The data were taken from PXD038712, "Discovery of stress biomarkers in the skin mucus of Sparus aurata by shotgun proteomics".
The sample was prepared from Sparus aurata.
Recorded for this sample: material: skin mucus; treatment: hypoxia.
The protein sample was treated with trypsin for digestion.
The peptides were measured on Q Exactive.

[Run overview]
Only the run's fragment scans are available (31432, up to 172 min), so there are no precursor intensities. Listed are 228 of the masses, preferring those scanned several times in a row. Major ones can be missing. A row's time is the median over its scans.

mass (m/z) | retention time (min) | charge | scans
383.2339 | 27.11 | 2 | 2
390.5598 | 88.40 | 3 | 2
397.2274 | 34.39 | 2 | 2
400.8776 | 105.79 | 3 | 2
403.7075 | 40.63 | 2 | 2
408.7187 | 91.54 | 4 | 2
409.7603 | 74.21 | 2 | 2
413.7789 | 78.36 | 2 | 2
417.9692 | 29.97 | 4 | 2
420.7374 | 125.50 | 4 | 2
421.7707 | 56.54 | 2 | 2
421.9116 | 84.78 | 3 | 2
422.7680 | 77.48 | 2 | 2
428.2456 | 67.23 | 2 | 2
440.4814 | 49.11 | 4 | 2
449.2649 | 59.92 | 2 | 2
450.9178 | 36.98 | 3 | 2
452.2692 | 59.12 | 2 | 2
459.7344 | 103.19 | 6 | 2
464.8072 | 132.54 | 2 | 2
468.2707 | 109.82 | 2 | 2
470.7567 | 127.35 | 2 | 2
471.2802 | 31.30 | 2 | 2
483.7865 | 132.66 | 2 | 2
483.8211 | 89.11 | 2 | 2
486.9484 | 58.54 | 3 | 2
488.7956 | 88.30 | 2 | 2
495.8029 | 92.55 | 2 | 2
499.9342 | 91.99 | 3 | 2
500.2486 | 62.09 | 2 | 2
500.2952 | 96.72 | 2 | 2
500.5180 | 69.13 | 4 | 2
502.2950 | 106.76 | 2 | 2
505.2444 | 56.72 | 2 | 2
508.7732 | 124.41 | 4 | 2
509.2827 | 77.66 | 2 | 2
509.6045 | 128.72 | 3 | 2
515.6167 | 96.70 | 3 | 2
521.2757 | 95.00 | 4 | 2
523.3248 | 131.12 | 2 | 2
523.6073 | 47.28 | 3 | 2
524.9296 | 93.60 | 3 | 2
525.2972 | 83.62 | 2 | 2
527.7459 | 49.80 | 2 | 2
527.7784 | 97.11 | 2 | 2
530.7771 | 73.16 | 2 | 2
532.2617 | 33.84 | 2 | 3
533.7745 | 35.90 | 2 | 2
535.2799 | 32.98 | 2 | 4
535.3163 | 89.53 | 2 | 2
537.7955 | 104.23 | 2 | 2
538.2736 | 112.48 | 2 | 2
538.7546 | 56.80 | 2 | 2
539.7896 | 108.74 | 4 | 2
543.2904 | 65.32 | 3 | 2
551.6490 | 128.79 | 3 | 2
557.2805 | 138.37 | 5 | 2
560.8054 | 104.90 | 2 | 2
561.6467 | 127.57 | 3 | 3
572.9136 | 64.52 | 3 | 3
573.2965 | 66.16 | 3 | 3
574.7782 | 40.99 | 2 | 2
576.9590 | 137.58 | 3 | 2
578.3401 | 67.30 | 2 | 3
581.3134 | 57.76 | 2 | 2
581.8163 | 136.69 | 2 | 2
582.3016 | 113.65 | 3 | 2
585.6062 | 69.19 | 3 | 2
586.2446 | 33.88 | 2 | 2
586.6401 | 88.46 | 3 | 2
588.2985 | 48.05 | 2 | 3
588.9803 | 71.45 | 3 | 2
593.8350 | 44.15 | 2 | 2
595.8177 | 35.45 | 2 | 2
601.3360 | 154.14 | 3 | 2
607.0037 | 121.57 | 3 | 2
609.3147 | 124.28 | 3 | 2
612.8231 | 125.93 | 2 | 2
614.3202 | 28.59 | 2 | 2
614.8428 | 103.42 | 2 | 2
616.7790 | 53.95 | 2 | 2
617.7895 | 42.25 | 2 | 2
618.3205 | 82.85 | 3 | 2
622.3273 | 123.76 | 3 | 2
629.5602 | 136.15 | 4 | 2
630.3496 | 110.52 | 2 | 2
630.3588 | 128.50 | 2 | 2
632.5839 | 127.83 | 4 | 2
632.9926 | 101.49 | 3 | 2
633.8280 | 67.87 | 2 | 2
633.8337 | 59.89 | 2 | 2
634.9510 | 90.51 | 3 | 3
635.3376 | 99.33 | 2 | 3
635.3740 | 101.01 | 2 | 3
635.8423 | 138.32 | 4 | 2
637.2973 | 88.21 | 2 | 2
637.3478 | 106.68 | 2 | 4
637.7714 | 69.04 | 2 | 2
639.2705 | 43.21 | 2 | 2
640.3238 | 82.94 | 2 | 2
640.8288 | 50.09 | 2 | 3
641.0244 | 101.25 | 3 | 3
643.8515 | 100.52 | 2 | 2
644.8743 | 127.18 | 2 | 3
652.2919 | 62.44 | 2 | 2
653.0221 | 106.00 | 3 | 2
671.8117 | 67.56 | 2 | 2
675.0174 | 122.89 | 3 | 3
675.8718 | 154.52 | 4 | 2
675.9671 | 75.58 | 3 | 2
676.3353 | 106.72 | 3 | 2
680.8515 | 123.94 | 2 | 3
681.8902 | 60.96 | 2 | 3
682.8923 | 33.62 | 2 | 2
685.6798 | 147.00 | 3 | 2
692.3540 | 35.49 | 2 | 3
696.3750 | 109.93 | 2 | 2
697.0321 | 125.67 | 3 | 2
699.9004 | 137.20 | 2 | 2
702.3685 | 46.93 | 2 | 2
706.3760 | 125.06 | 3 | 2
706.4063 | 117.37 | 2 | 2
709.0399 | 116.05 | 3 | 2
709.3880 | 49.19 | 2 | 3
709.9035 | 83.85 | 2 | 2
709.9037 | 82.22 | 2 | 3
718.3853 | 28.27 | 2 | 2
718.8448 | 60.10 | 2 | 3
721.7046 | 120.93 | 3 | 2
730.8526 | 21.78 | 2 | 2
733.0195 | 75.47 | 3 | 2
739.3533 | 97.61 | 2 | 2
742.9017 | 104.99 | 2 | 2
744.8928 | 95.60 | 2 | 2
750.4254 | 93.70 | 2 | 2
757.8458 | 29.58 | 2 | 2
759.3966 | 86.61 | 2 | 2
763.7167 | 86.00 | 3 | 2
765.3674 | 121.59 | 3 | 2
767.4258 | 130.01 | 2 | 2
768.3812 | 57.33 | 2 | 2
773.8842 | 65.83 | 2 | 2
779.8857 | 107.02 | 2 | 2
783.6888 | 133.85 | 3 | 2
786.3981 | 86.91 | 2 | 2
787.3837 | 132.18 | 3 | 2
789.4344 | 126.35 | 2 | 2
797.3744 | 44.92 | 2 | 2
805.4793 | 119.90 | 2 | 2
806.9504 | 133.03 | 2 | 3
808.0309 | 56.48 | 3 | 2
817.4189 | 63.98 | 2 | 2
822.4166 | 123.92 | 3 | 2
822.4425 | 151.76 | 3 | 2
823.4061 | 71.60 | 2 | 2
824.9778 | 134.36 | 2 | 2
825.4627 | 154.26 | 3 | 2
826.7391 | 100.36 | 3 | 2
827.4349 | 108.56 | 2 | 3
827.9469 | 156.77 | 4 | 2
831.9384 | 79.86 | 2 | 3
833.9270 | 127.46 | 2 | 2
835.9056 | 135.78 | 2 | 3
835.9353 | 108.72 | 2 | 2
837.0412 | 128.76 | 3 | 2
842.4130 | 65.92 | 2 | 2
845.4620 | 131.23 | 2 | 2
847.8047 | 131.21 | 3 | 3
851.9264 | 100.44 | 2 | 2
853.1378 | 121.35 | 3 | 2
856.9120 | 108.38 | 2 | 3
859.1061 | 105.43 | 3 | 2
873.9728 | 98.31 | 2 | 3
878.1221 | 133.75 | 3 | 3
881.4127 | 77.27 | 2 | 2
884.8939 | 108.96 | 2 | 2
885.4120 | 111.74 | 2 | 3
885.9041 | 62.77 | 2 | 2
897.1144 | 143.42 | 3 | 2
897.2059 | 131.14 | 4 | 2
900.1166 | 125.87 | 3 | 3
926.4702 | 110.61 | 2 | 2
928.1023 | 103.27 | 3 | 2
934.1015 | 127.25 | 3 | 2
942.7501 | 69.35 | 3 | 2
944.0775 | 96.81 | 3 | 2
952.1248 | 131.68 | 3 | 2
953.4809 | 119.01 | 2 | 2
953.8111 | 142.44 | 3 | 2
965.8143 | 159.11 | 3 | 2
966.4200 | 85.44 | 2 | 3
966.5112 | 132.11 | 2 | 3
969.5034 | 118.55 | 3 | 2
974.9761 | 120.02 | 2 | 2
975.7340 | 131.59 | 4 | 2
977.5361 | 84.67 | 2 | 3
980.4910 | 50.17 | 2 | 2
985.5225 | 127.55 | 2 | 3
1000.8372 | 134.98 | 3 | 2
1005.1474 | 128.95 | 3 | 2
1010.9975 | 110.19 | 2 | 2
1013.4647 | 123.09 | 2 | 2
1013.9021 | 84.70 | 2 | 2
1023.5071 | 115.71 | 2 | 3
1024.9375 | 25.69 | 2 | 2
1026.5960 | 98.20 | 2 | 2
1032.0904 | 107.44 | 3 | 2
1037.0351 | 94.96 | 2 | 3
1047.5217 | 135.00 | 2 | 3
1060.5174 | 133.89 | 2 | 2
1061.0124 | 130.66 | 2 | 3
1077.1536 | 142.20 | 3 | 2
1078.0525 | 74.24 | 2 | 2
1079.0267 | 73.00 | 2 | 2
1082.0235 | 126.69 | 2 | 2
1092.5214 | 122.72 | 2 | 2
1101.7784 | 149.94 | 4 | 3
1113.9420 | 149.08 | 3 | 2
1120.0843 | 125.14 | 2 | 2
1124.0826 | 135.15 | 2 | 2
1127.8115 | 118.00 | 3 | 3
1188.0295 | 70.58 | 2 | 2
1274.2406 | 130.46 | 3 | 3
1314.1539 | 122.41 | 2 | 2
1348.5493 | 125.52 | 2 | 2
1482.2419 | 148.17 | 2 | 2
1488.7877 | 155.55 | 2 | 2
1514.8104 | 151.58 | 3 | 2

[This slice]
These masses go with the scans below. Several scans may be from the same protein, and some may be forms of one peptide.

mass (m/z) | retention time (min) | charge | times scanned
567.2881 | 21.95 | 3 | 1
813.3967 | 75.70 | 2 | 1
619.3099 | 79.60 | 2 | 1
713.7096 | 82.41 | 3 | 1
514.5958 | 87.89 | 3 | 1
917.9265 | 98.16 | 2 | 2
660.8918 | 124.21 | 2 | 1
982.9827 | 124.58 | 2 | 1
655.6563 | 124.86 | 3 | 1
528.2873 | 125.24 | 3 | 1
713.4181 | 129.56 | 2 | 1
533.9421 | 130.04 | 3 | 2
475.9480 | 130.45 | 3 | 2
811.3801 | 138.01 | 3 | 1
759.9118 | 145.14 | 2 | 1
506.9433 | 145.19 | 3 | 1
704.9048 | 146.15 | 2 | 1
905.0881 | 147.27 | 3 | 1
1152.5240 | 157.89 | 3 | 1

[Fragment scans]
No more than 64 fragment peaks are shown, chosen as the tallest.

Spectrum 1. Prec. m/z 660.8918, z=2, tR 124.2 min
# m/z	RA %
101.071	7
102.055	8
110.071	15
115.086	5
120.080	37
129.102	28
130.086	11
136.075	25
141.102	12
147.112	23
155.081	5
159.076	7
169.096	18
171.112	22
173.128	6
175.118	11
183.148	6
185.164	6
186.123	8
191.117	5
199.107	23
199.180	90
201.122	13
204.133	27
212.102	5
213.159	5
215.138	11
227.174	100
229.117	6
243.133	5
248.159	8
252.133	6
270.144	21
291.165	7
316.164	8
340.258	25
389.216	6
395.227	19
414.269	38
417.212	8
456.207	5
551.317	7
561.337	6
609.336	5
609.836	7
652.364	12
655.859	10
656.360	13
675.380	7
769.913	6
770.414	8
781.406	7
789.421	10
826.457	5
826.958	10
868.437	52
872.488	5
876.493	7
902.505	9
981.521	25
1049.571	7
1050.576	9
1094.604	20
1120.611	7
Ion assignments: {"y1 +K": 147.11, "y2 +T": 248.16, "y3 +F": 395.23, "y5 +GV": 551.32, "y6 +T": 652.36, "y7 +E": 781.41, "y8 +S": 868.44, "y9 +I": 981.52, "y10 +L": 1094.60, "b2 +LL": 227.17, "b3 +L": 340.26, "y1-H2O": 129.10, "y1-NH3": 130.09, "a2": 199.18, "int(TG)": 159.08, "int(IS-CO)": 173.13, "int(IS)": 201.12, "E immonium": 102.06, "F immonium": 120.08}
Plausible peptides:
1. LLLISETGVFTK	99%
Protein: Arachidonate 12-lipoxygenase, 12R-type-like (LOC115592157, A0A671WZH0)

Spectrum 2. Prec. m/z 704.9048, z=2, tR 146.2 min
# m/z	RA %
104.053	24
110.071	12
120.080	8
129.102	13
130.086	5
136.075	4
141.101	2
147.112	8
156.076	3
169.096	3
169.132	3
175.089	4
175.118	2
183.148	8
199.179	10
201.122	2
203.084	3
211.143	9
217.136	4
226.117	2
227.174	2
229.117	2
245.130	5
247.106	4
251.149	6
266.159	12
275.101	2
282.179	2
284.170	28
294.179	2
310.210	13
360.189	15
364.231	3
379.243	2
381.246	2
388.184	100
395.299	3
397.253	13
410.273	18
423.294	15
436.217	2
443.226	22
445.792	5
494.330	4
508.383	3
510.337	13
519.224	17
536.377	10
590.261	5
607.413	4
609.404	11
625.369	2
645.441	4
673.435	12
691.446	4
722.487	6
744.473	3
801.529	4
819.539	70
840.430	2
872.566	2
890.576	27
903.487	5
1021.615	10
Ion assignments: {"y1 +K": 147.11, "y2 +H": 284.17, "y3 +L": 397.25, "y4 +L": 510.34, "y5 +V": 609.40, "y6 +L": 722.49, "y7 +P": 819.54, "y7++": 410.27, "y8 +A": 890.58, "y8++": 445.79, "y9 +M": 1021.62, "b2 +(pyro)-QY": 275.10, "b3 +L": 388.18, "b4 +M": 519.22, "b5 +A": 590.26, "y1-H2O": 129.10, "y1-NH3": 130.09, "y2-H2O": 266.16, "y3-H2O": 379.24, "a2": 247.11, "a3": 360.19, "int(AP-CO)": 141.10, "int(AP)": 169.10, "int(MA-CO)": 175.09, "int(PL-CO)": 183.15, "int(LL-CO)": 199.18, "int(MA)": 203.08, "int(PL)": 211.14, "int(LM-CO)": 217.14, "int(LL)": 227.17, "int(LM)": 245.13, "int(LH)": 251.15, "int(APL)": 282.18, "int(PLV)": 310.21, "int(LLH)": 364.23, "int(APLV)": 381.25, "int(PLVL)": 423.29, "int(PLVLL)": 536.38, "int(PLVLLH)": 673.44, "M immonium": 104.05, "H immonium": 110.07, "Y immonium": 136.08}
Plausible peptides:
1. (pyro)-QYLMAPLVLLHK	99%
Protein: Arachidonate 12-lipoxygenase, 12R-type-like (LOC115592157, A0A671WZH0)

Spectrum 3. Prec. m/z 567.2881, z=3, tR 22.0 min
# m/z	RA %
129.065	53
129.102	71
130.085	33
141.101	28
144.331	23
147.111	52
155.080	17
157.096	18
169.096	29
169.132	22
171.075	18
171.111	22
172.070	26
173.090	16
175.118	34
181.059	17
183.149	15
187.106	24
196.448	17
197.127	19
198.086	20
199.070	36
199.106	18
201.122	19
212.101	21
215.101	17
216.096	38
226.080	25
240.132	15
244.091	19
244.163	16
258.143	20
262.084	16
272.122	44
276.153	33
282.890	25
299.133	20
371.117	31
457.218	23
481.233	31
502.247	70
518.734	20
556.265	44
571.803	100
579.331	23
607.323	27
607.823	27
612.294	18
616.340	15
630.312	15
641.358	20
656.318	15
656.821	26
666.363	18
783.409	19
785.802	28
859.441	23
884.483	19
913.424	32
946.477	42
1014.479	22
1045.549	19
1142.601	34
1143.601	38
Ion assignments: {"y1 +K": 147.11, "y2 +E": 276.15, "y4 +PE": 502.25, "y5 +Q": 630.31, "y7 +TK": 859.44, "y8 +S": 946.48, "y9 +V": 1045.55, "y10 +P": 1142.60, "y10++": 571.80, "y11++ +A": 607.32, "b2 +TN": 216.10, "y1-H2O": 129.10, "y1-NH3": 130.09, "y2-H2O": 258.14, "y5-H2O": 612.29, "b2-H2O": 198.09, "b2-NH3": 199.07, "b4-NH3": 371.12, "int(GDV)": 272.12, "int(PVSTKQ)": 641.36, "y11++ isotope": 607.82, "y10 isotope": 1143.60}
Plausible peptides:
1. TNGDVAPVSTKQPEEK	99%
Protein: SH3 domain containing 21 (sh3d21, A0A671XET6)

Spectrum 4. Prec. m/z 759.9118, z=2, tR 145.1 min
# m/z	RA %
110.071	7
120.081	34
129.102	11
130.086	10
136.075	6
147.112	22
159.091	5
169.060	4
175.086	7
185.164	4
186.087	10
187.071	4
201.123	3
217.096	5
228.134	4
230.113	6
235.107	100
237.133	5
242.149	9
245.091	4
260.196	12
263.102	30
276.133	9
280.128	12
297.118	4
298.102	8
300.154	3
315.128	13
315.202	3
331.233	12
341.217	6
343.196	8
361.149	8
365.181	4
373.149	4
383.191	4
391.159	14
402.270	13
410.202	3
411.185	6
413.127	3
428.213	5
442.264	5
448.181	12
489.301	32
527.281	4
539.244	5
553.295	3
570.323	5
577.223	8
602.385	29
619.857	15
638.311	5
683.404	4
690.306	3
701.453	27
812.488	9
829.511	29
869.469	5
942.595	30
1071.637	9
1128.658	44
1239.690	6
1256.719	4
Ion assignments: {"y1 +K": 147.11, "y2 +I": 260.20, "y3 +A": 331.23, "y4 +A": 402.27, "y5 +S": 489.30, "y6 +L": 602.39, "y7 +V": 701.45, "y8 +Q": 829.51, "y9 +L": 942.60, "y10 +E": 1071.64, "y11 +G": 1128.66, "y12 +Q": 1256.72, "b2 +DF": 263.10, "b3 +Q": 391.16, "b4 +G": 448.18, "b5 +E": 577.22, "b6 +L": 690.31, "y1-H2O": 129.10, "y1-NH3": 130.09, "y8-NH3": 812.49, "y12-NH3": 1239.69, "y12-H2O++": 619.86, "b2-H2O": 245.09, "b3-H2O": 373.15, "a2": 235.11, "int(GE-H2O)": 169.06, "int(QG)": 186.09, "int(GE)": 187.07, "int(LS)": 201.12, "int(QV)": 228.13, "int(SAA)": 230.11, "int(LQ)": 242.15, "int(FQ)": 276.13, "int(QGE-H2O)": 297.12, "int(GEL)": 300.15, "int(QGE)": 315.13, "int(LQV)": 341.22, "int(LSAA)": 343.20, "int(QGEL)": 428.21, "F immonium": 120.08}
Plausible peptides:
1. DFQGELQVLSAAIK	99%
Protein: Arachidonate 12-lipoxygenase, 12R-type-like (LOC115592157, A0A671WZH0)

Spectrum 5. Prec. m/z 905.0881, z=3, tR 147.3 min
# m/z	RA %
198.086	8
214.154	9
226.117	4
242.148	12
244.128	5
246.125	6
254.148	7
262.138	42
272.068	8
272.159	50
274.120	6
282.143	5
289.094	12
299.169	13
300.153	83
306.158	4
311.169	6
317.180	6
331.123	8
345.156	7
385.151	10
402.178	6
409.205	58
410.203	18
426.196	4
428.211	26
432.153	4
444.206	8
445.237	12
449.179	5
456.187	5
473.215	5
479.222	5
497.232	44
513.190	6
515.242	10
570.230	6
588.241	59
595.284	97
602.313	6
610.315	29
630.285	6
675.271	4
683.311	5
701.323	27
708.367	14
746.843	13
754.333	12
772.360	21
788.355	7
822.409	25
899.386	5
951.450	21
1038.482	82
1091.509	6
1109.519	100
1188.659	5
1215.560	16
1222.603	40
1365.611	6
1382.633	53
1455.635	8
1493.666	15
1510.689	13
Ion assignments: {"y12": 1455.64, "b2 +QI": 242.15, "b7": 754.33, "a2": 214.15}
Plausible peptides:
1. QIPADDNPIFFPTDSEYDWLMAK	60%
Protein: Arachidonate 12-lipoxygenase, 12R-type-like (LOC115592157, A0A671WZH0), if the peptide is right

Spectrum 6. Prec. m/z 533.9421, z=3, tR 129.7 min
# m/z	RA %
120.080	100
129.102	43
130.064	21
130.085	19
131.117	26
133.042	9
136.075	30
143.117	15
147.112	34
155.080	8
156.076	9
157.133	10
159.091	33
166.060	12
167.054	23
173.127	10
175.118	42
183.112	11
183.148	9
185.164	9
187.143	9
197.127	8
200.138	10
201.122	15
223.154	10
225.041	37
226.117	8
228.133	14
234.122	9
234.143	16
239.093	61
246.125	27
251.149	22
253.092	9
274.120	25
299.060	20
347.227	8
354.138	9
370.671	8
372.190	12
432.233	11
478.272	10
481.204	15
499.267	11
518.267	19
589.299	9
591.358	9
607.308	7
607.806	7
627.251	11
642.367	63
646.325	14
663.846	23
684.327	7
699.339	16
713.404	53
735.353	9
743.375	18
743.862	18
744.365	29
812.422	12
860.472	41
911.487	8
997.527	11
Ion assignments: {"y1 +R": 175.12, "y3 +WA": 432.23, "y5 +PL": 642.37, "y6 +A": 713.40, "y7 +F": 860.47, "y8 +H": 997.53, "y8++": 499.27, "y10++ +TD": 607.31, "y11++ +L": 663.85, "y12++ +C(cam)": 743.86, "b2 +IC(cam)": 274.12, "b6++": 370.67, "y12-NH3++": 735.35, "a2": 246.13, "int(TDH)": 354.14, "F immonium": 120.08, "C(cam) immonium": 133.04, "W immonium": 159.09, "y10++ isotope": 607.81, "y12++ isotope": 744.37}
Plausible peptides:
1. IC(cam)LTDHFAPLWAR	99%
Protein: Ubiquitin-fold modifier-conjugating enzyme 1 (UFC1, A0A671VRQ1)

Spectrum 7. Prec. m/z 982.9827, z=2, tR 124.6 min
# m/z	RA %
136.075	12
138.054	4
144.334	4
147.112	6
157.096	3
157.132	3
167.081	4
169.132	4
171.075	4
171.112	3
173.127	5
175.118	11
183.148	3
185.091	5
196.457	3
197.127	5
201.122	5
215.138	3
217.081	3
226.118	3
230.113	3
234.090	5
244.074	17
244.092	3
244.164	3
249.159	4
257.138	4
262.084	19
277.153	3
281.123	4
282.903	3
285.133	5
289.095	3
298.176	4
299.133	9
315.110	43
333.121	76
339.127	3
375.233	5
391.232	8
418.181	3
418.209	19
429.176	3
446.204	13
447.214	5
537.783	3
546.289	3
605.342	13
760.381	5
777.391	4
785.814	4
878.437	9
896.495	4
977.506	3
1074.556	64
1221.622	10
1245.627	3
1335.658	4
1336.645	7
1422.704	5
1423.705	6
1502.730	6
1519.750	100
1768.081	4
Ion assignments: {"y1 +R": 175.12, "y3 +SL": 375.23, "y5 +MV": 605.34, "y7 +GD": 777.39, "y8 +T": 878.44, "y9 +V": 977.51, "y10 +P": 1074.56, "y10++": 537.78, "y11 +F": 1221.62, "y12 +N": 1335.66, "y13 +S": 1422.70, "y14 +P": 1519.75, "y14++": 760.38, "b2 +C(cam)T": 262.08, "b3 +A": 333.12, "b4 +L": 446.20, "y14-NH3": 1502.73, "b2-H2O": 244.07, "b3-H2O": 315.11, "a2": 234.09, "a4": 418.21, "int(PS-CO)": 157.10, "int(PS-H2O)": 167.08, "int(PV-CO)": 169.13, "int(VT-CO)": 173.13, "int(PS)": 185.09, "int(PV)": 197.13, "int(VT)": 201.12, "int(PSN-H2O)": 281.12, "int(LPS)": 298.18, "int(PSN)": 299.13, "y13 isotope": 1423.71}
Plausible peptides:
1. C(cam)TALPSNFPVTGDMVSLR	99%
Protein: Arachidonate 12-lipoxygenase, 12R-type-like (LOC115592157, A0A671WZH0)

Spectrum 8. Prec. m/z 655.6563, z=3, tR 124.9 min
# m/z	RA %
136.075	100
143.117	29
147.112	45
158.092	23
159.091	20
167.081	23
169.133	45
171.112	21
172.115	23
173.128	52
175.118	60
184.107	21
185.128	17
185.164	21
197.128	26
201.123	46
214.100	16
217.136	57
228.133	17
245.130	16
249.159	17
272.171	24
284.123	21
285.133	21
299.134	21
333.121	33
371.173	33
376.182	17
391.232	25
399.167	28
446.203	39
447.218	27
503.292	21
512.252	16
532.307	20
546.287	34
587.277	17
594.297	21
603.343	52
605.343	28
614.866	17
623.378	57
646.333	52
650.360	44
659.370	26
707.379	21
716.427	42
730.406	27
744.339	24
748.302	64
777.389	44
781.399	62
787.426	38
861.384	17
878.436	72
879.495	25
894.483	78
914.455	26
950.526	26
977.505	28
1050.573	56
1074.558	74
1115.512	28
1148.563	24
The same neutral mass as scan 7, in a different charge state and at about the same time. The peaks in common include scan 7's b3, b4, y1, y5, y7, y8, y9 and y10.
Ion assignments: {"y1 +R": 175.12, "y5": 605.34, "y7 +GD": 777.39, "y8 +T": 878.44, "y9 +V": 977.51, "y10 +P": 1074.56, "b3 +C(cam)TA": 333.12, "b4 +L": 446.20, "y1-NH3": 158.09}
Plausible peptides:
1. C(cam)TALPSNFPVTGDMVSLR	99%
Protein: Arachidonate 12-lipoxygenase, 12R-type-like (LOC115592157, A0A671WZH0)
Probable co-eluting peptide: DKDQTVGLGVAYIANSIAK [z=3] - y1 147.11, y5 532.31, y6 603.34, y7 716.43, y8 879.50, b9 914.46, y9 950.53

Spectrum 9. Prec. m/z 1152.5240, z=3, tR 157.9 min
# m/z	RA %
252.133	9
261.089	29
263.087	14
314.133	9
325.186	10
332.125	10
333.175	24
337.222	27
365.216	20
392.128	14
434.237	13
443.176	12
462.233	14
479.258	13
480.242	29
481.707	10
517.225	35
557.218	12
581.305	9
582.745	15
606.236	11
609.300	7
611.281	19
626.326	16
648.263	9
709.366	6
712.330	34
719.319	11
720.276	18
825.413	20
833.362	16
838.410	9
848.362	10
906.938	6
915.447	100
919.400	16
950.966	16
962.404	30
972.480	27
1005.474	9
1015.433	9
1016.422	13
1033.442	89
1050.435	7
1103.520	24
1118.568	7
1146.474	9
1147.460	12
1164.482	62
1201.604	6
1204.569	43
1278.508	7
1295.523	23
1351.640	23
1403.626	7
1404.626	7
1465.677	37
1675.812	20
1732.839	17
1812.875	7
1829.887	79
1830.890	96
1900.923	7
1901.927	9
Ion assignments: {"y3 +GEK": 333.18, "y4 +F": 480.24, "y5 +M": 611.28, "y6 +T": 712.33, "y7 +L": 825.41, "y8 +F": 972.48, "y9 +M": 1103.52, "y10 +T": 1204.57, "y11 +F": 1351.64, "y12 +N": 1465.68, "y14 +PI": 1675.81, "y14++": 838.41, "y15 +G": 1732.84, "y16 +P": 1829.89, "y16++": 915.45, "y17 +A": 1900.92, "y17++": 950.97, "b5": 557.22, "b6 +Y": 720.28, "b7 +L": 833.36, "b8 +E": 962.40, "b9 +A": 1033.44, "b10 +M": 1164.48, "b11 +M": 1295.52, "y4-H2O": 462.23, "y16-NH3": 1812.88, "y16-NH3++": 906.94, "b9-H2O": 1015.43, "b9-NH3": 1016.42, "b10-H2O": 1146.47, "b10-NH3": 1147.46, "int(PGP)": 252.13, "int(ME)": 261.09, "int(MM)": 263.09, "int(PTD)": 314.13, "int(PIN)": 325.19, "int(EAM)": 332.13, "int(PGPI)": 365.22, "int(MME)": 392.13, "int(PTDE)": 443.18, "int(PGPIN)": 479.26, "int(PTDEY)": 606.24, "int(PGPINF)": 626.33, "int(PTDEYL)": 719.32, "y16 isotope": 1830.89, "y17 isotope": 1901.93}
Plausible peptides:
1. NPTDEYLEAMMMEAPGPINFTMFLTMFGEK	90%
Protein: Myosin, light chain 12, genome duplicate 1 (myl12.1, A0A671TVD2)

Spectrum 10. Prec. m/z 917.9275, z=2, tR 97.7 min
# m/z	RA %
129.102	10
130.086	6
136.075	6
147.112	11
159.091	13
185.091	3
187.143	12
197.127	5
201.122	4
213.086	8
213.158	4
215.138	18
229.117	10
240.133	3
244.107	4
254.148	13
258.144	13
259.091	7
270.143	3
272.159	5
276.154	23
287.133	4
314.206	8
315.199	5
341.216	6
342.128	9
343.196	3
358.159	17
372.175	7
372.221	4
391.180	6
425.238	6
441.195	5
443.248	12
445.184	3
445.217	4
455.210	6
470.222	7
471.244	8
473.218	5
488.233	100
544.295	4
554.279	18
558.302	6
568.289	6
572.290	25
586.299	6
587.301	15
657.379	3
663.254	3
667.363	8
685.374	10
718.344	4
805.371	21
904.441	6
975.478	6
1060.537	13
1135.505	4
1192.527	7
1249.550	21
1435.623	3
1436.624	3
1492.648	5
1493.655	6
Ion assignments: {"y1 +K": 147.11, "y2 +E": 276.15, "y3 +D": 391.18, "y4 +P": 488.23, "y5 +V": 587.30, "y6 +M": 718.34, "y7 +S": 805.37, "y8 +V": 904.44, "y9 +A": 975.48, "y10 +C(cam)": 1135.51, "y11 +G": 1192.53, "y12 +G": 1249.55, "y13 +W": 1435.62, "y14 +G": 1492.65, "b2 +LT": 215.14, "b3 +G": 272.16, "b4 +A": 343.20, "b6 +GW": 586.30, "y1-H2O": 129.10, "y1-NH3": 130.09, "y2-H2O": 258.14, "y4-H2O": 470.22, "b2-H2O": 197.13, "b3-H2O": 254.15, "b6-H2O": 568.29, "a2": 187.14, "a4": 315.20, "a6": 558.30, "int(PD-CO)": 185.09, "int(PD)": 213.09, "int(GW)": 244.11, "int(TGAG)": 287.13, "int(PDE)": 342.13, "int(VPDE)": 441.20, "W immonium": 159.09, "y13 isotope": 1436.62, "y14 isotope": 1493.66}
Plausible peptides:
1. LTGAGWGGC(cam)AVSMVPDEK	99%
Protein: N-acetylgalactosamine kinase (GALK2, A0A671VW67)

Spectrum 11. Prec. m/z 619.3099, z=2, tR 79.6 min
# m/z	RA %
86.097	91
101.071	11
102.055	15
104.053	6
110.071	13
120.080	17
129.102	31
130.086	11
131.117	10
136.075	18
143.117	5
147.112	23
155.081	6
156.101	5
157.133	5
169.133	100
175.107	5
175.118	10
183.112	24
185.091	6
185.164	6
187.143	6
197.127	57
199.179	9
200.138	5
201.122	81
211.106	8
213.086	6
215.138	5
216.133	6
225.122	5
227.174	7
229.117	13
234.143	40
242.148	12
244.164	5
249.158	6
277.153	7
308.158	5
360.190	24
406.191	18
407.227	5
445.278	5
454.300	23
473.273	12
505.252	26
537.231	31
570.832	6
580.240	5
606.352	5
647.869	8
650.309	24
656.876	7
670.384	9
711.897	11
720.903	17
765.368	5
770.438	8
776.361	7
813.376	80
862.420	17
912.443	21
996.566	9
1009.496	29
Ion assignments: {"y1 +K": 147.11, "y2 +S": 234.14, "y4 +GD": 406.19, "y5 +M": 537.23, "y6 +L": 650.31, "y7 +Y": 813.38, "y8 +V": 912.44, "y9 +P": 1009.50, "y9++": 505.25, "b2 +EV": 229.12, "y1-H2O": 129.10, "y1-NH3": 130.09, "y2-H2O": 216.13, "b2-H2O": 211.11, "b3-H2O": 308.16, "b4-H2O": 407.23, "a1": 102.06, "a2": 201.12, "int(VP-CO)": 169.13, "int(VP)": 197.13, "int(YL-CO)": 249.16, "int(YL)": 277.15, "int(PVY)": 360.19, "int(PVYL)": 473.27, "L/I immonium": 86.10, "M immonium": 104.05, "Y immonium": 136.08}
Plausible peptides:
1. EVPVYLMGDSK	99%
Protein: SH3 domain containing 21 (sh3d21, A0A671XET6)

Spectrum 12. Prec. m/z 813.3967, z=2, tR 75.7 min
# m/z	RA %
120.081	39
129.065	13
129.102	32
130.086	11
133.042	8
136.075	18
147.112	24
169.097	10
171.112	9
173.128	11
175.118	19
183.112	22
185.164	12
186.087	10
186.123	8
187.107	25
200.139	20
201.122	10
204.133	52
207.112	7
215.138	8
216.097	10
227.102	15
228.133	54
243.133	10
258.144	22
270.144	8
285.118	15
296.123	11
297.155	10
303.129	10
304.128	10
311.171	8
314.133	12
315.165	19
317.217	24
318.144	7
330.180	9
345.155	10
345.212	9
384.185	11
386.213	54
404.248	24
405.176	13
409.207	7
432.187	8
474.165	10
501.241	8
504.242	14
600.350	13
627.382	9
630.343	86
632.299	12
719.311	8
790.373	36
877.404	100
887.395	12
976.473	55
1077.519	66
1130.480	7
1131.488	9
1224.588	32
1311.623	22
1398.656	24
Ion assignments: {"y1 +K": 147.11, "y2 +G": 204.13, "y3 +I": 317.22, "y4 +S": 404.25, "y6 +PE": 630.34, "y7 +C(cam)": 790.37, "y8 +S": 877.40, "y9 +V": 976.47, "y10 +T": 1077.52, "y11 +F": 1224.59, "y12 +S": 1311.62, "y13 +S": 1398.66, "b2 +GA": 129.07, "b3 +V": 228.13, "b4 +S": 315.17, "y1-H2O": 129.10, "y1-NH3": 130.09, "y2-H2O": 186.12, "y2-NH3": 187.11, "b4-H2O": 297.16, "b5-H2O": 384.19, "b7-H2O": 632.30, "a3": 200.14, "int(AV)": 171.11, "int(TV-CO)": 173.13, "int(TV-H2O)": 183.11, "int(TV)": 201.12, "int(PE)": 227.10, "int(AVS)": 258.14, "int(PES-H2O)": 296.12, "int(PES)": 314.13, "int(SC(cam)PE)": 474.17, "F immonium": 120.08, "C(cam) immonium": 133.04}
Plausible peptides:
1. GAVSSFTVSC(cam)PESIGK	99%
Protein: Arachidonate 12-lipoxygenase, 12R-type-like (LOC115592157, A0A671WZH0)

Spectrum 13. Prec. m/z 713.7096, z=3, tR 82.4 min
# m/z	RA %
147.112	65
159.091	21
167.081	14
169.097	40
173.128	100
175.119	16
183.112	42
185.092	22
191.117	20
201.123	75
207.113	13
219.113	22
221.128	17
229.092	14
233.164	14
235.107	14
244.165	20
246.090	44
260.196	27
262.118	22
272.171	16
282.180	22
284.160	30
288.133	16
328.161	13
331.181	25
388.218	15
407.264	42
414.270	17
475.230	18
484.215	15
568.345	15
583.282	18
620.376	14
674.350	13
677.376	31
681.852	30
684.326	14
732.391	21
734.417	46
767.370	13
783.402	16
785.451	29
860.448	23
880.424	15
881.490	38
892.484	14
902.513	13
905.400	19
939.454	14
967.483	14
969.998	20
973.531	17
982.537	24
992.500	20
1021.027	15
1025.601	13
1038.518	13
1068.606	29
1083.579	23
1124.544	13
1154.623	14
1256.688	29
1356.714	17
Ion assignments: {"y1 +K": 147.11, "y2 +I": 260.20, "y3 +F": 407.26, "y5 +NV": 620.38, "y6 +N": 734.42, "y7 +F": 881.49, "y8 +T": 982.54, "y9 +T": 1083.58, "y10 +A": 1154.62, "y12 +TT": 1356.71, "y18++": 970.00, "b2 +VT": 201.12, "b8": 783.40, "b2-H2O": 183.11, "b3-H2O": 282.18, "b10-H2O": 967.48, "b11-H2O": 1038.52, "a2": 173.13, "int(NN)": 229.09, "int(FN)": 262.12, "int(NNV)": 328.16, "int(FNNV)": 475.23}
Plausible peptides:
1. VTVSTSHATTATTFNNVFIK	99%
Protein: Arachidonate 12-lipoxygenase, 12R-type-like (LOC115592157, A0A671WZH0)

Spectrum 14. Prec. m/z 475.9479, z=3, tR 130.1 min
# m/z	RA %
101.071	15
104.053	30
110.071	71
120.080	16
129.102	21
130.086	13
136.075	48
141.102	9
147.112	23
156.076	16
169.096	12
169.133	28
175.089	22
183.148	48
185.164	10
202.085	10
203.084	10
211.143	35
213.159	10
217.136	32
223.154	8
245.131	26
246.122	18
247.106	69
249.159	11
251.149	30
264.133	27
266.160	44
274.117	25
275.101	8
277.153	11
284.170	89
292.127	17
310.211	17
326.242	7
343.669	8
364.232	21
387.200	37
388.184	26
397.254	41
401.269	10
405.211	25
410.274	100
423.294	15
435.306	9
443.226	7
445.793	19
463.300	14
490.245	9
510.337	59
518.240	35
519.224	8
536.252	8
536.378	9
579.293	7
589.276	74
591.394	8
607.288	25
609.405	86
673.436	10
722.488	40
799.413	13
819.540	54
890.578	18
Compared with scan 2, this peptide measures about 17.03 Da heavier. Recurring here: that scan's y3, y4, y5, y6, y7, y7++, y8 and y8++. Moved by the same mass: that scan's b2 to 292.13, b3 to 405.21, b4 to 536.25, b5 to 607.29.
Ion assignments: {"y1 +K": 147.11, "y2 +H": 284.17, "y3 +L": 397.25, "y4 +L": 510.34, "y5 +V": 609.41, "y6 +L": 722.49, "y7 +P": 819.54, "y7++": 410.27, "y8 +A": 890.58, "y8++": 445.79, "b2 +QY": 292.13, "b3 +L": 405.21, "b4 +M": 536.25, "b5 +A": 607.29, "y1-H2O": 129.10, "y1-NH3": 130.09, "y2-H2O": 266.16, "b2-H2O": 274.12, "b2-NH3": 275.10, "b3-H2O": 387.20, "b3-NH3": 388.18, "b4-H2O": 518.24, "b4-NH3": 519.22, "b5-H2O": 589.28, "b7-H2O": 799.41, "a1": 101.07, "a2": 264.13, "a5": 579.29, "int(AP-CO)": 141.10, "int(AP)": 169.10, "int(MA-CO)": 175.09, "int(PL-CO)": 183.15, "int(LV-CO)": 185.16, "int(MA)": 203.08, "int(PL)": 211.14, "int(LV)": 213.16, "int(LM-CO)": 217.14, "int(LH-CO)": 223.15, "int(LM)": 245.13, "int(YL-CO)": 249.16, "int(LH)": 251.15, "int(YL)": 277.15, "int(PLV)": 310.21, "int(LVL)": 326.24, "int(LLH)": 364.23, "int(PLVL)": 423.29, "int(VLLH)": 463.30, "int(PLVLL)": 536.38, "int(PLVLLH)": 673.44, "M immonium": 104.05, "H immonium": 110.07, "Y immonium": 136.08}
Plausible peptides:
1. QYLMAPLVLLHK	99%
Protein: Arachidonate 12-lipoxygenase, 12R-type-like (LOC115592157, A0A671WZH0)

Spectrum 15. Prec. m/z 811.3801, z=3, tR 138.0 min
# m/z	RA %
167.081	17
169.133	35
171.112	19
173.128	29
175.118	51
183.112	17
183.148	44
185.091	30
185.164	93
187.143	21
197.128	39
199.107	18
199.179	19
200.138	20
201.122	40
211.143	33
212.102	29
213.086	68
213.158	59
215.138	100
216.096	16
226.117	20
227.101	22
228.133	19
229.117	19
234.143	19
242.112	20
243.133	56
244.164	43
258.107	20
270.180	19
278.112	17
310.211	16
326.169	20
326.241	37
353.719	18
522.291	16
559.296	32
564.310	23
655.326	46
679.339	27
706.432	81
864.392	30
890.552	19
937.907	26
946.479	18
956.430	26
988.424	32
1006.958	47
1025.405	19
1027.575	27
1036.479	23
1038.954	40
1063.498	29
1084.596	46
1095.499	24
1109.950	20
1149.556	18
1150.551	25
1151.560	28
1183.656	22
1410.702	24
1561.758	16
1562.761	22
Ion assignments: {"y1 +R": 175.12, "y4 +ELF": 564.31, "y5 +D": 679.34, "y8 +EEV": 1036.48, "y14++": 864.39, "y15++ +M(ox)": 937.91, "y16++ +T": 988.42, "y17++ +T": 1038.95, "y18++ +L": 1095.50, "b2 +EL": 243.13, "y16-CH4SO++": 956.43, "y17-CH4SO++": 1006.96, "y18-CH4SO++": 1063.50, "a2": 215.14}
Plausible peptides:
1. ELLTTM(ox)GDRFTDEEVDELFR	90%
Protein: Myosin, light chain 12, genome duplicate 1 (myl12.1, A0A671TVD2)

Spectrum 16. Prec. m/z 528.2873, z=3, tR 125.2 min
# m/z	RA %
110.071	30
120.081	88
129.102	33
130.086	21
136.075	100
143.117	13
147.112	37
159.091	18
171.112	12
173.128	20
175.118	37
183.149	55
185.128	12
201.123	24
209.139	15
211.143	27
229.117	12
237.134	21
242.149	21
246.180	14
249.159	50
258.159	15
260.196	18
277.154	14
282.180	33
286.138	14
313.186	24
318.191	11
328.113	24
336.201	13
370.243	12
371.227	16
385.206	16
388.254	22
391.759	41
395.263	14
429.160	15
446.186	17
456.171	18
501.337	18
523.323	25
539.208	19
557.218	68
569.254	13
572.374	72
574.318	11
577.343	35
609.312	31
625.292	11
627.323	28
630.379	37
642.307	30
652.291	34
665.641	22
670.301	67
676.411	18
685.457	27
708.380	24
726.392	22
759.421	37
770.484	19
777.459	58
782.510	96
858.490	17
Ion assignments: {"y1 +K": 147.11, "y2 +L": 260.20, "y3 +Q": 388.25, "y4 +I": 501.34, "y5 +A": 572.37, "y6 +I": 685.46, "y7 +P": 782.51, "y7++": 391.76, "b4": 429.16, "b5 +Q": 557.22, "b6 +L": 670.30, "y1-H2O": 129.10, "y1-NH3": 130.09, "y3-H2O": 370.24, "y3-NH3": 371.23, "b5-H2O": 539.21, "b6-H2O": 652.29, "a2": 171.11, "a3": 286.14, "a6": 642.31, "int(PIA)": 282.18, "int(AIQ)": 313.19, "int(PDD)": 328.11, "int(PIAI)": 395.26, "int(PDDQ)": 456.17, "int(PIAIQ)": 523.32, "int(PDDQL)": 569.25}
Plausible peptides:
1. TPDDQLMPIAIQLK	99%
Protein: Arachidonate 12-lipoxygenase, 12R-type-like (LOC115592157, A0A671WZH0)
Probable co-eluting peptide: HVVFGSVVEGLDVVK [z=3] - b2 237.13, y2 246.18, b3 336.20, b6 627.32, y6 630.38, b7 726.39, y7 759.42, y8 858.49

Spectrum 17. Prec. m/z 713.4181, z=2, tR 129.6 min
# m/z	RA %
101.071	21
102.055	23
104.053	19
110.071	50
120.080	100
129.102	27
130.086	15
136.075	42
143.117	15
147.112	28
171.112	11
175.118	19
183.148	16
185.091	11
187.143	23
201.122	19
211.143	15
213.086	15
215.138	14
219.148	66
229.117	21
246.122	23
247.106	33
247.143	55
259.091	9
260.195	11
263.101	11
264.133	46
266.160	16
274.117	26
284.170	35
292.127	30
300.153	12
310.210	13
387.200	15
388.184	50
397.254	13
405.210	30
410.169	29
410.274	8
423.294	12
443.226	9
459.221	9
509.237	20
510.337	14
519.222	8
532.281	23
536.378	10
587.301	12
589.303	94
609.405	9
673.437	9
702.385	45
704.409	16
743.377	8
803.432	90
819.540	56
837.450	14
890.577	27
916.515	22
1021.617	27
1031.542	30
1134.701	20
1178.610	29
The same neutral mass as scan 14, in a different charge state. Shared peaks include scan 14's y1, y2, y3, y4, y5, y7, y7++ and y8.
Ion assignments: {"y1 +K": 147.11, "y2 +H": 284.17, "y3 +L": 397.25, "y4 +L": 510.34, "y5 +V": 609.41, "y7 +PL": 819.54, "y7++": 410.27, "y8 +A": 890.58, "y9 +M": 1021.62, "y10 +L": 1134.70, "b2 +QY": 292.13, "b3 +L": 405.21, "y1-H2O": 129.10, "y1-NH3": 130.09, "y2-H2O": 266.16, "b2-H2O": 274.12, "b3-H2O": 387.20, "b3-NH3": 388.18, "b4-NH3": 519.22, "a1": 101.07, "a2": 264.13, "prec-H2O++": 704.41, "int(PLV)": 310.21, "int(PLVL)": 423.29, "int(PLVLL)": 536.38, "int(PLVLLH)": 673.44, "M immonium": 104.05, "H immonium": 110.07, "Y immonium": 136.08}
Plausible peptides:
1. QYLMAPLVLLHK	99%
Protein: Arachidonate 12-lipoxygenase, 12R-type-like (LOC115592157, A0A671WZH0)
Probable co-eluting peptide: VFFDITIGGAATGR [z=2] - y1 175.12, b2 247.14, b4 509.24, y6 532.28, y7 589.30, y8 702.39, y9 803.43, y10 916.52, y11 1031.54, y12 1178.61

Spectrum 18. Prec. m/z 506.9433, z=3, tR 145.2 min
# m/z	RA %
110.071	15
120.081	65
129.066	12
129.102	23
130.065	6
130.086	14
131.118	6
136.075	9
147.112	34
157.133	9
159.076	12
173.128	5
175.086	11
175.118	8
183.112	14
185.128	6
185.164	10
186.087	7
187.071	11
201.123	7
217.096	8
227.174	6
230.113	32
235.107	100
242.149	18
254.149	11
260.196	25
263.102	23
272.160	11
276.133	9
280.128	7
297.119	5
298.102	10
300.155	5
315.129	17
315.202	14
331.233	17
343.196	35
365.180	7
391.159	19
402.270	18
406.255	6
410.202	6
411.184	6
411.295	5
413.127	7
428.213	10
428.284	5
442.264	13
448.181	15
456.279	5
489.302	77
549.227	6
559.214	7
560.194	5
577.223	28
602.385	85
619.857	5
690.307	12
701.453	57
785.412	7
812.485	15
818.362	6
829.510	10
The same neutral mass as scan 4, at another charge and at about the same time. Shared peaks include scan 4's y1, y2, y3, y4, y5, y6, y7 and y8.
Ion assignments: {"y1 +K": 147.11, "y2 +I": 260.20, "y3 +A": 331.23, "y4 +A": 402.27, "y5 +S": 489.30, "y6 +L": 602.39, "y7 +V": 701.45, "y8 +Q": 829.51, "b2 +DF": 263.10, "b3 +Q": 391.16, "b4 +G": 448.18, "b5 +E": 577.22, "b6 +L": 690.31, "b7 +Q": 818.36, "y1-H2O": 129.10, "y1-NH3": 130.09, "y8-NH3": 812.49, "y8-H2O++": 406.26, "y12-H2O++": 619.86, "b5-H2O": 559.21, "b5-NH3": 560.19, "a2": 235.11, "a5": 549.23, "int(AI-CO)": 157.13, "int(SA)": 159.08, "int(LS-CO)": 173.13, "int(LS-H2O)": 183.11, "int(AI)": 185.13, "int(QG)": 186.09, "int(GE)": 187.07, "int(LS)": 201.12, "int(SAA)": 230.11, "int(LQ)": 242.15, "int(LSA-H2O)": 254.15, "int(LSA)": 272.16, "int(FQ)": 276.13, "int(QGE-H2O)": 297.12, "int(GEL)": 300.16, "int(QGE)": 315.13, "int(LSAA)": 343.20, "int(QGEL)": 428.21, "F immonium": 120.08}
Plausible peptides:
1. DFQGELQVLSAAIK	99%
Protein: Arachidonate 12-lipoxygenase, 12R-type-like (LOC115592157, A0A671WZH0)

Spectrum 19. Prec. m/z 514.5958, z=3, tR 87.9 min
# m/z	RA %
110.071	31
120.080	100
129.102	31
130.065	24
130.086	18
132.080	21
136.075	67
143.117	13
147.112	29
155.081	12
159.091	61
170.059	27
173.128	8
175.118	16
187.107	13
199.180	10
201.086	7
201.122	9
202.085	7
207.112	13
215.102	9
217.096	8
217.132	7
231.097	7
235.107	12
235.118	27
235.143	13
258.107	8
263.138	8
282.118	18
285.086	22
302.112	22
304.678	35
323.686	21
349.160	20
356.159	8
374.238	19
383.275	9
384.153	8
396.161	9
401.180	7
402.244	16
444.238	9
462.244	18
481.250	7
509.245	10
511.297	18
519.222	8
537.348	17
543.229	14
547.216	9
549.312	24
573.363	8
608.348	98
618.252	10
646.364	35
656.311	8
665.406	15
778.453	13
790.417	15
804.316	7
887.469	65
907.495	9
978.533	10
Ion assignments: {"y1 +K": 147.11, "y3 +NI": 374.24, "y4 +H": 511.30, "y5 +P": 608.35, "y5++": 304.68, "y7 +GI": 778.45, "y8 +E": 907.50, "y9 +A": 978.53, "b2 +WD": 302.11, "b3 +V": 401.18, "y1-H2O": 129.10, "y1-NH3": 130.09, "int(AEG)": 258.11, "int(PHN)": 349.16, "int(IPHN)": 462.24, "H immonium": 110.07, "Y immonium": 136.08, "W immonium": 159.09}
Plausible peptides:
1. WDVYAEGIPHNIK	99%
Protein: Arachidonate 12-lipoxygenase, 12R-type-like (LOC115592157, A0A671WZH0)
Probable co-eluting peptide: FNGSHIPGSPFQVR [z=3] - y1 175.12, y3 402.24, b5 543.23, y4 549.31, y5 646.36, b6 656.31, y7 790.42, y8 887.47

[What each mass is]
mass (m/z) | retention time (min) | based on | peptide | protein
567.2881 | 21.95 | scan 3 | TNGDVAPVSTKQPEEK | sh3d21
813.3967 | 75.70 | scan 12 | GAVSSFTVSC(cam)PESIGK | Arachidonate 12-lipoxygenase, 12R-type-like (A0A671WZH0)
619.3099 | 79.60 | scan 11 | EVPVYLMGDSK | sh3d21
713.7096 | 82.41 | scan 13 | VTVSTSHATTATTFNNVFIK | Arachidonate 12-lipoxygenase, 12R-type-like (A0A671WZH0)
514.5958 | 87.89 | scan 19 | WDVYAEGIPHNIK | Arachidonate 12-lipoxygenase, 12R-type-like (A0A671WZH0)
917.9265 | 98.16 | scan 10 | LTGAGWGGC(cam)AVSMVPDEK | GALK2
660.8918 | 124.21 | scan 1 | LLLISETGVFTK | Arachidonate 12-lipoxygenase, 12R-type-like (A0A671WZH0)
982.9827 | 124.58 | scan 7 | C(cam)TALPSNFPVTGDMVSLR | Arachidonate 12-lipoxygenase, 12R-type-like (A0A671WZH0)
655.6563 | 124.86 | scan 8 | C(cam)TALPSNFPVTGDMVSLR | Arachidonate 12-lipoxygenase, 12R-type-like (A0A671WZH0)
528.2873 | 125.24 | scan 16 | TPDDQLMPIAIQLK | Arachidonate 12-lipoxygenase, 12R-type-like (A0A671WZH0)
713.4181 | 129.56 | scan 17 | QYLMAPLVLLHK | Arachidonate 12-lipoxygenase, 12R-type-like (A0A671WZH0)
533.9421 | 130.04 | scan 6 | IC(cam)LTDHFAPLWAR | UFC1
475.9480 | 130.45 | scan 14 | QYLMAPLVLLHK | Arachidonate 12-lipoxygenase, 12R-type-like (A0A671WZH0)
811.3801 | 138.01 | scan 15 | ELLTTM(ox)GDRFTDEEVDELFR | myl12.1
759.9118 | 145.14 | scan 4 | DFQGELQVLSAAIK | Arachidonate 12-lipoxygenase, 12R-type-like (A0A671WZH0)
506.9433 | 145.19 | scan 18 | DFQGELQVLSAAIK | Arachidonate 12-lipoxygenase, 12R-type-like (A0A671WZH0)
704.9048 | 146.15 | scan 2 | (pyro)-QYLMAPLVLLHK | Arachidonate 12-lipoxygenase, 12R-type-like (A0A671WZH0)
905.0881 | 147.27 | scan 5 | QIPADDNPIFFPTDSEYDWLMAK (uncertain) | Arachidonate 12-lipoxygenase, 12R-type-like (A0A671WZH0), if the peptide is right
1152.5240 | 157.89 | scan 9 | NPTDEYLEAMMMEAPGPINFTMFLTMFGEK | myl12.1

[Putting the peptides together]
- Scans 1, 2, 4, 7, 8, 12, 13, 14, 16, 17, 18 and 19: 8 peptides of Arachidonate 12-lipoxygenase, 12R-type-like (LOC115592157, A0A671WZH0). These scans cover residues 6-25, 50-65, 148-160, 251-268, 303-328, 412-423 and 633-646 of its 670 residues. Scan 5 may belong here too.
- Scans 3 and 11: 2 peptides of SH3 domain containing 21 (sh3d21, A0A671XET6). These scans cover residues 55-65 and 316-331 of its 494 residues.
- Scans 9 and 15: 2 peptides of Myosin, light chain 12, genome duplicate 1 (myl12.1, A0A671TVD2). These scans cover residues 64-93 and 125-144 of its 172 residues.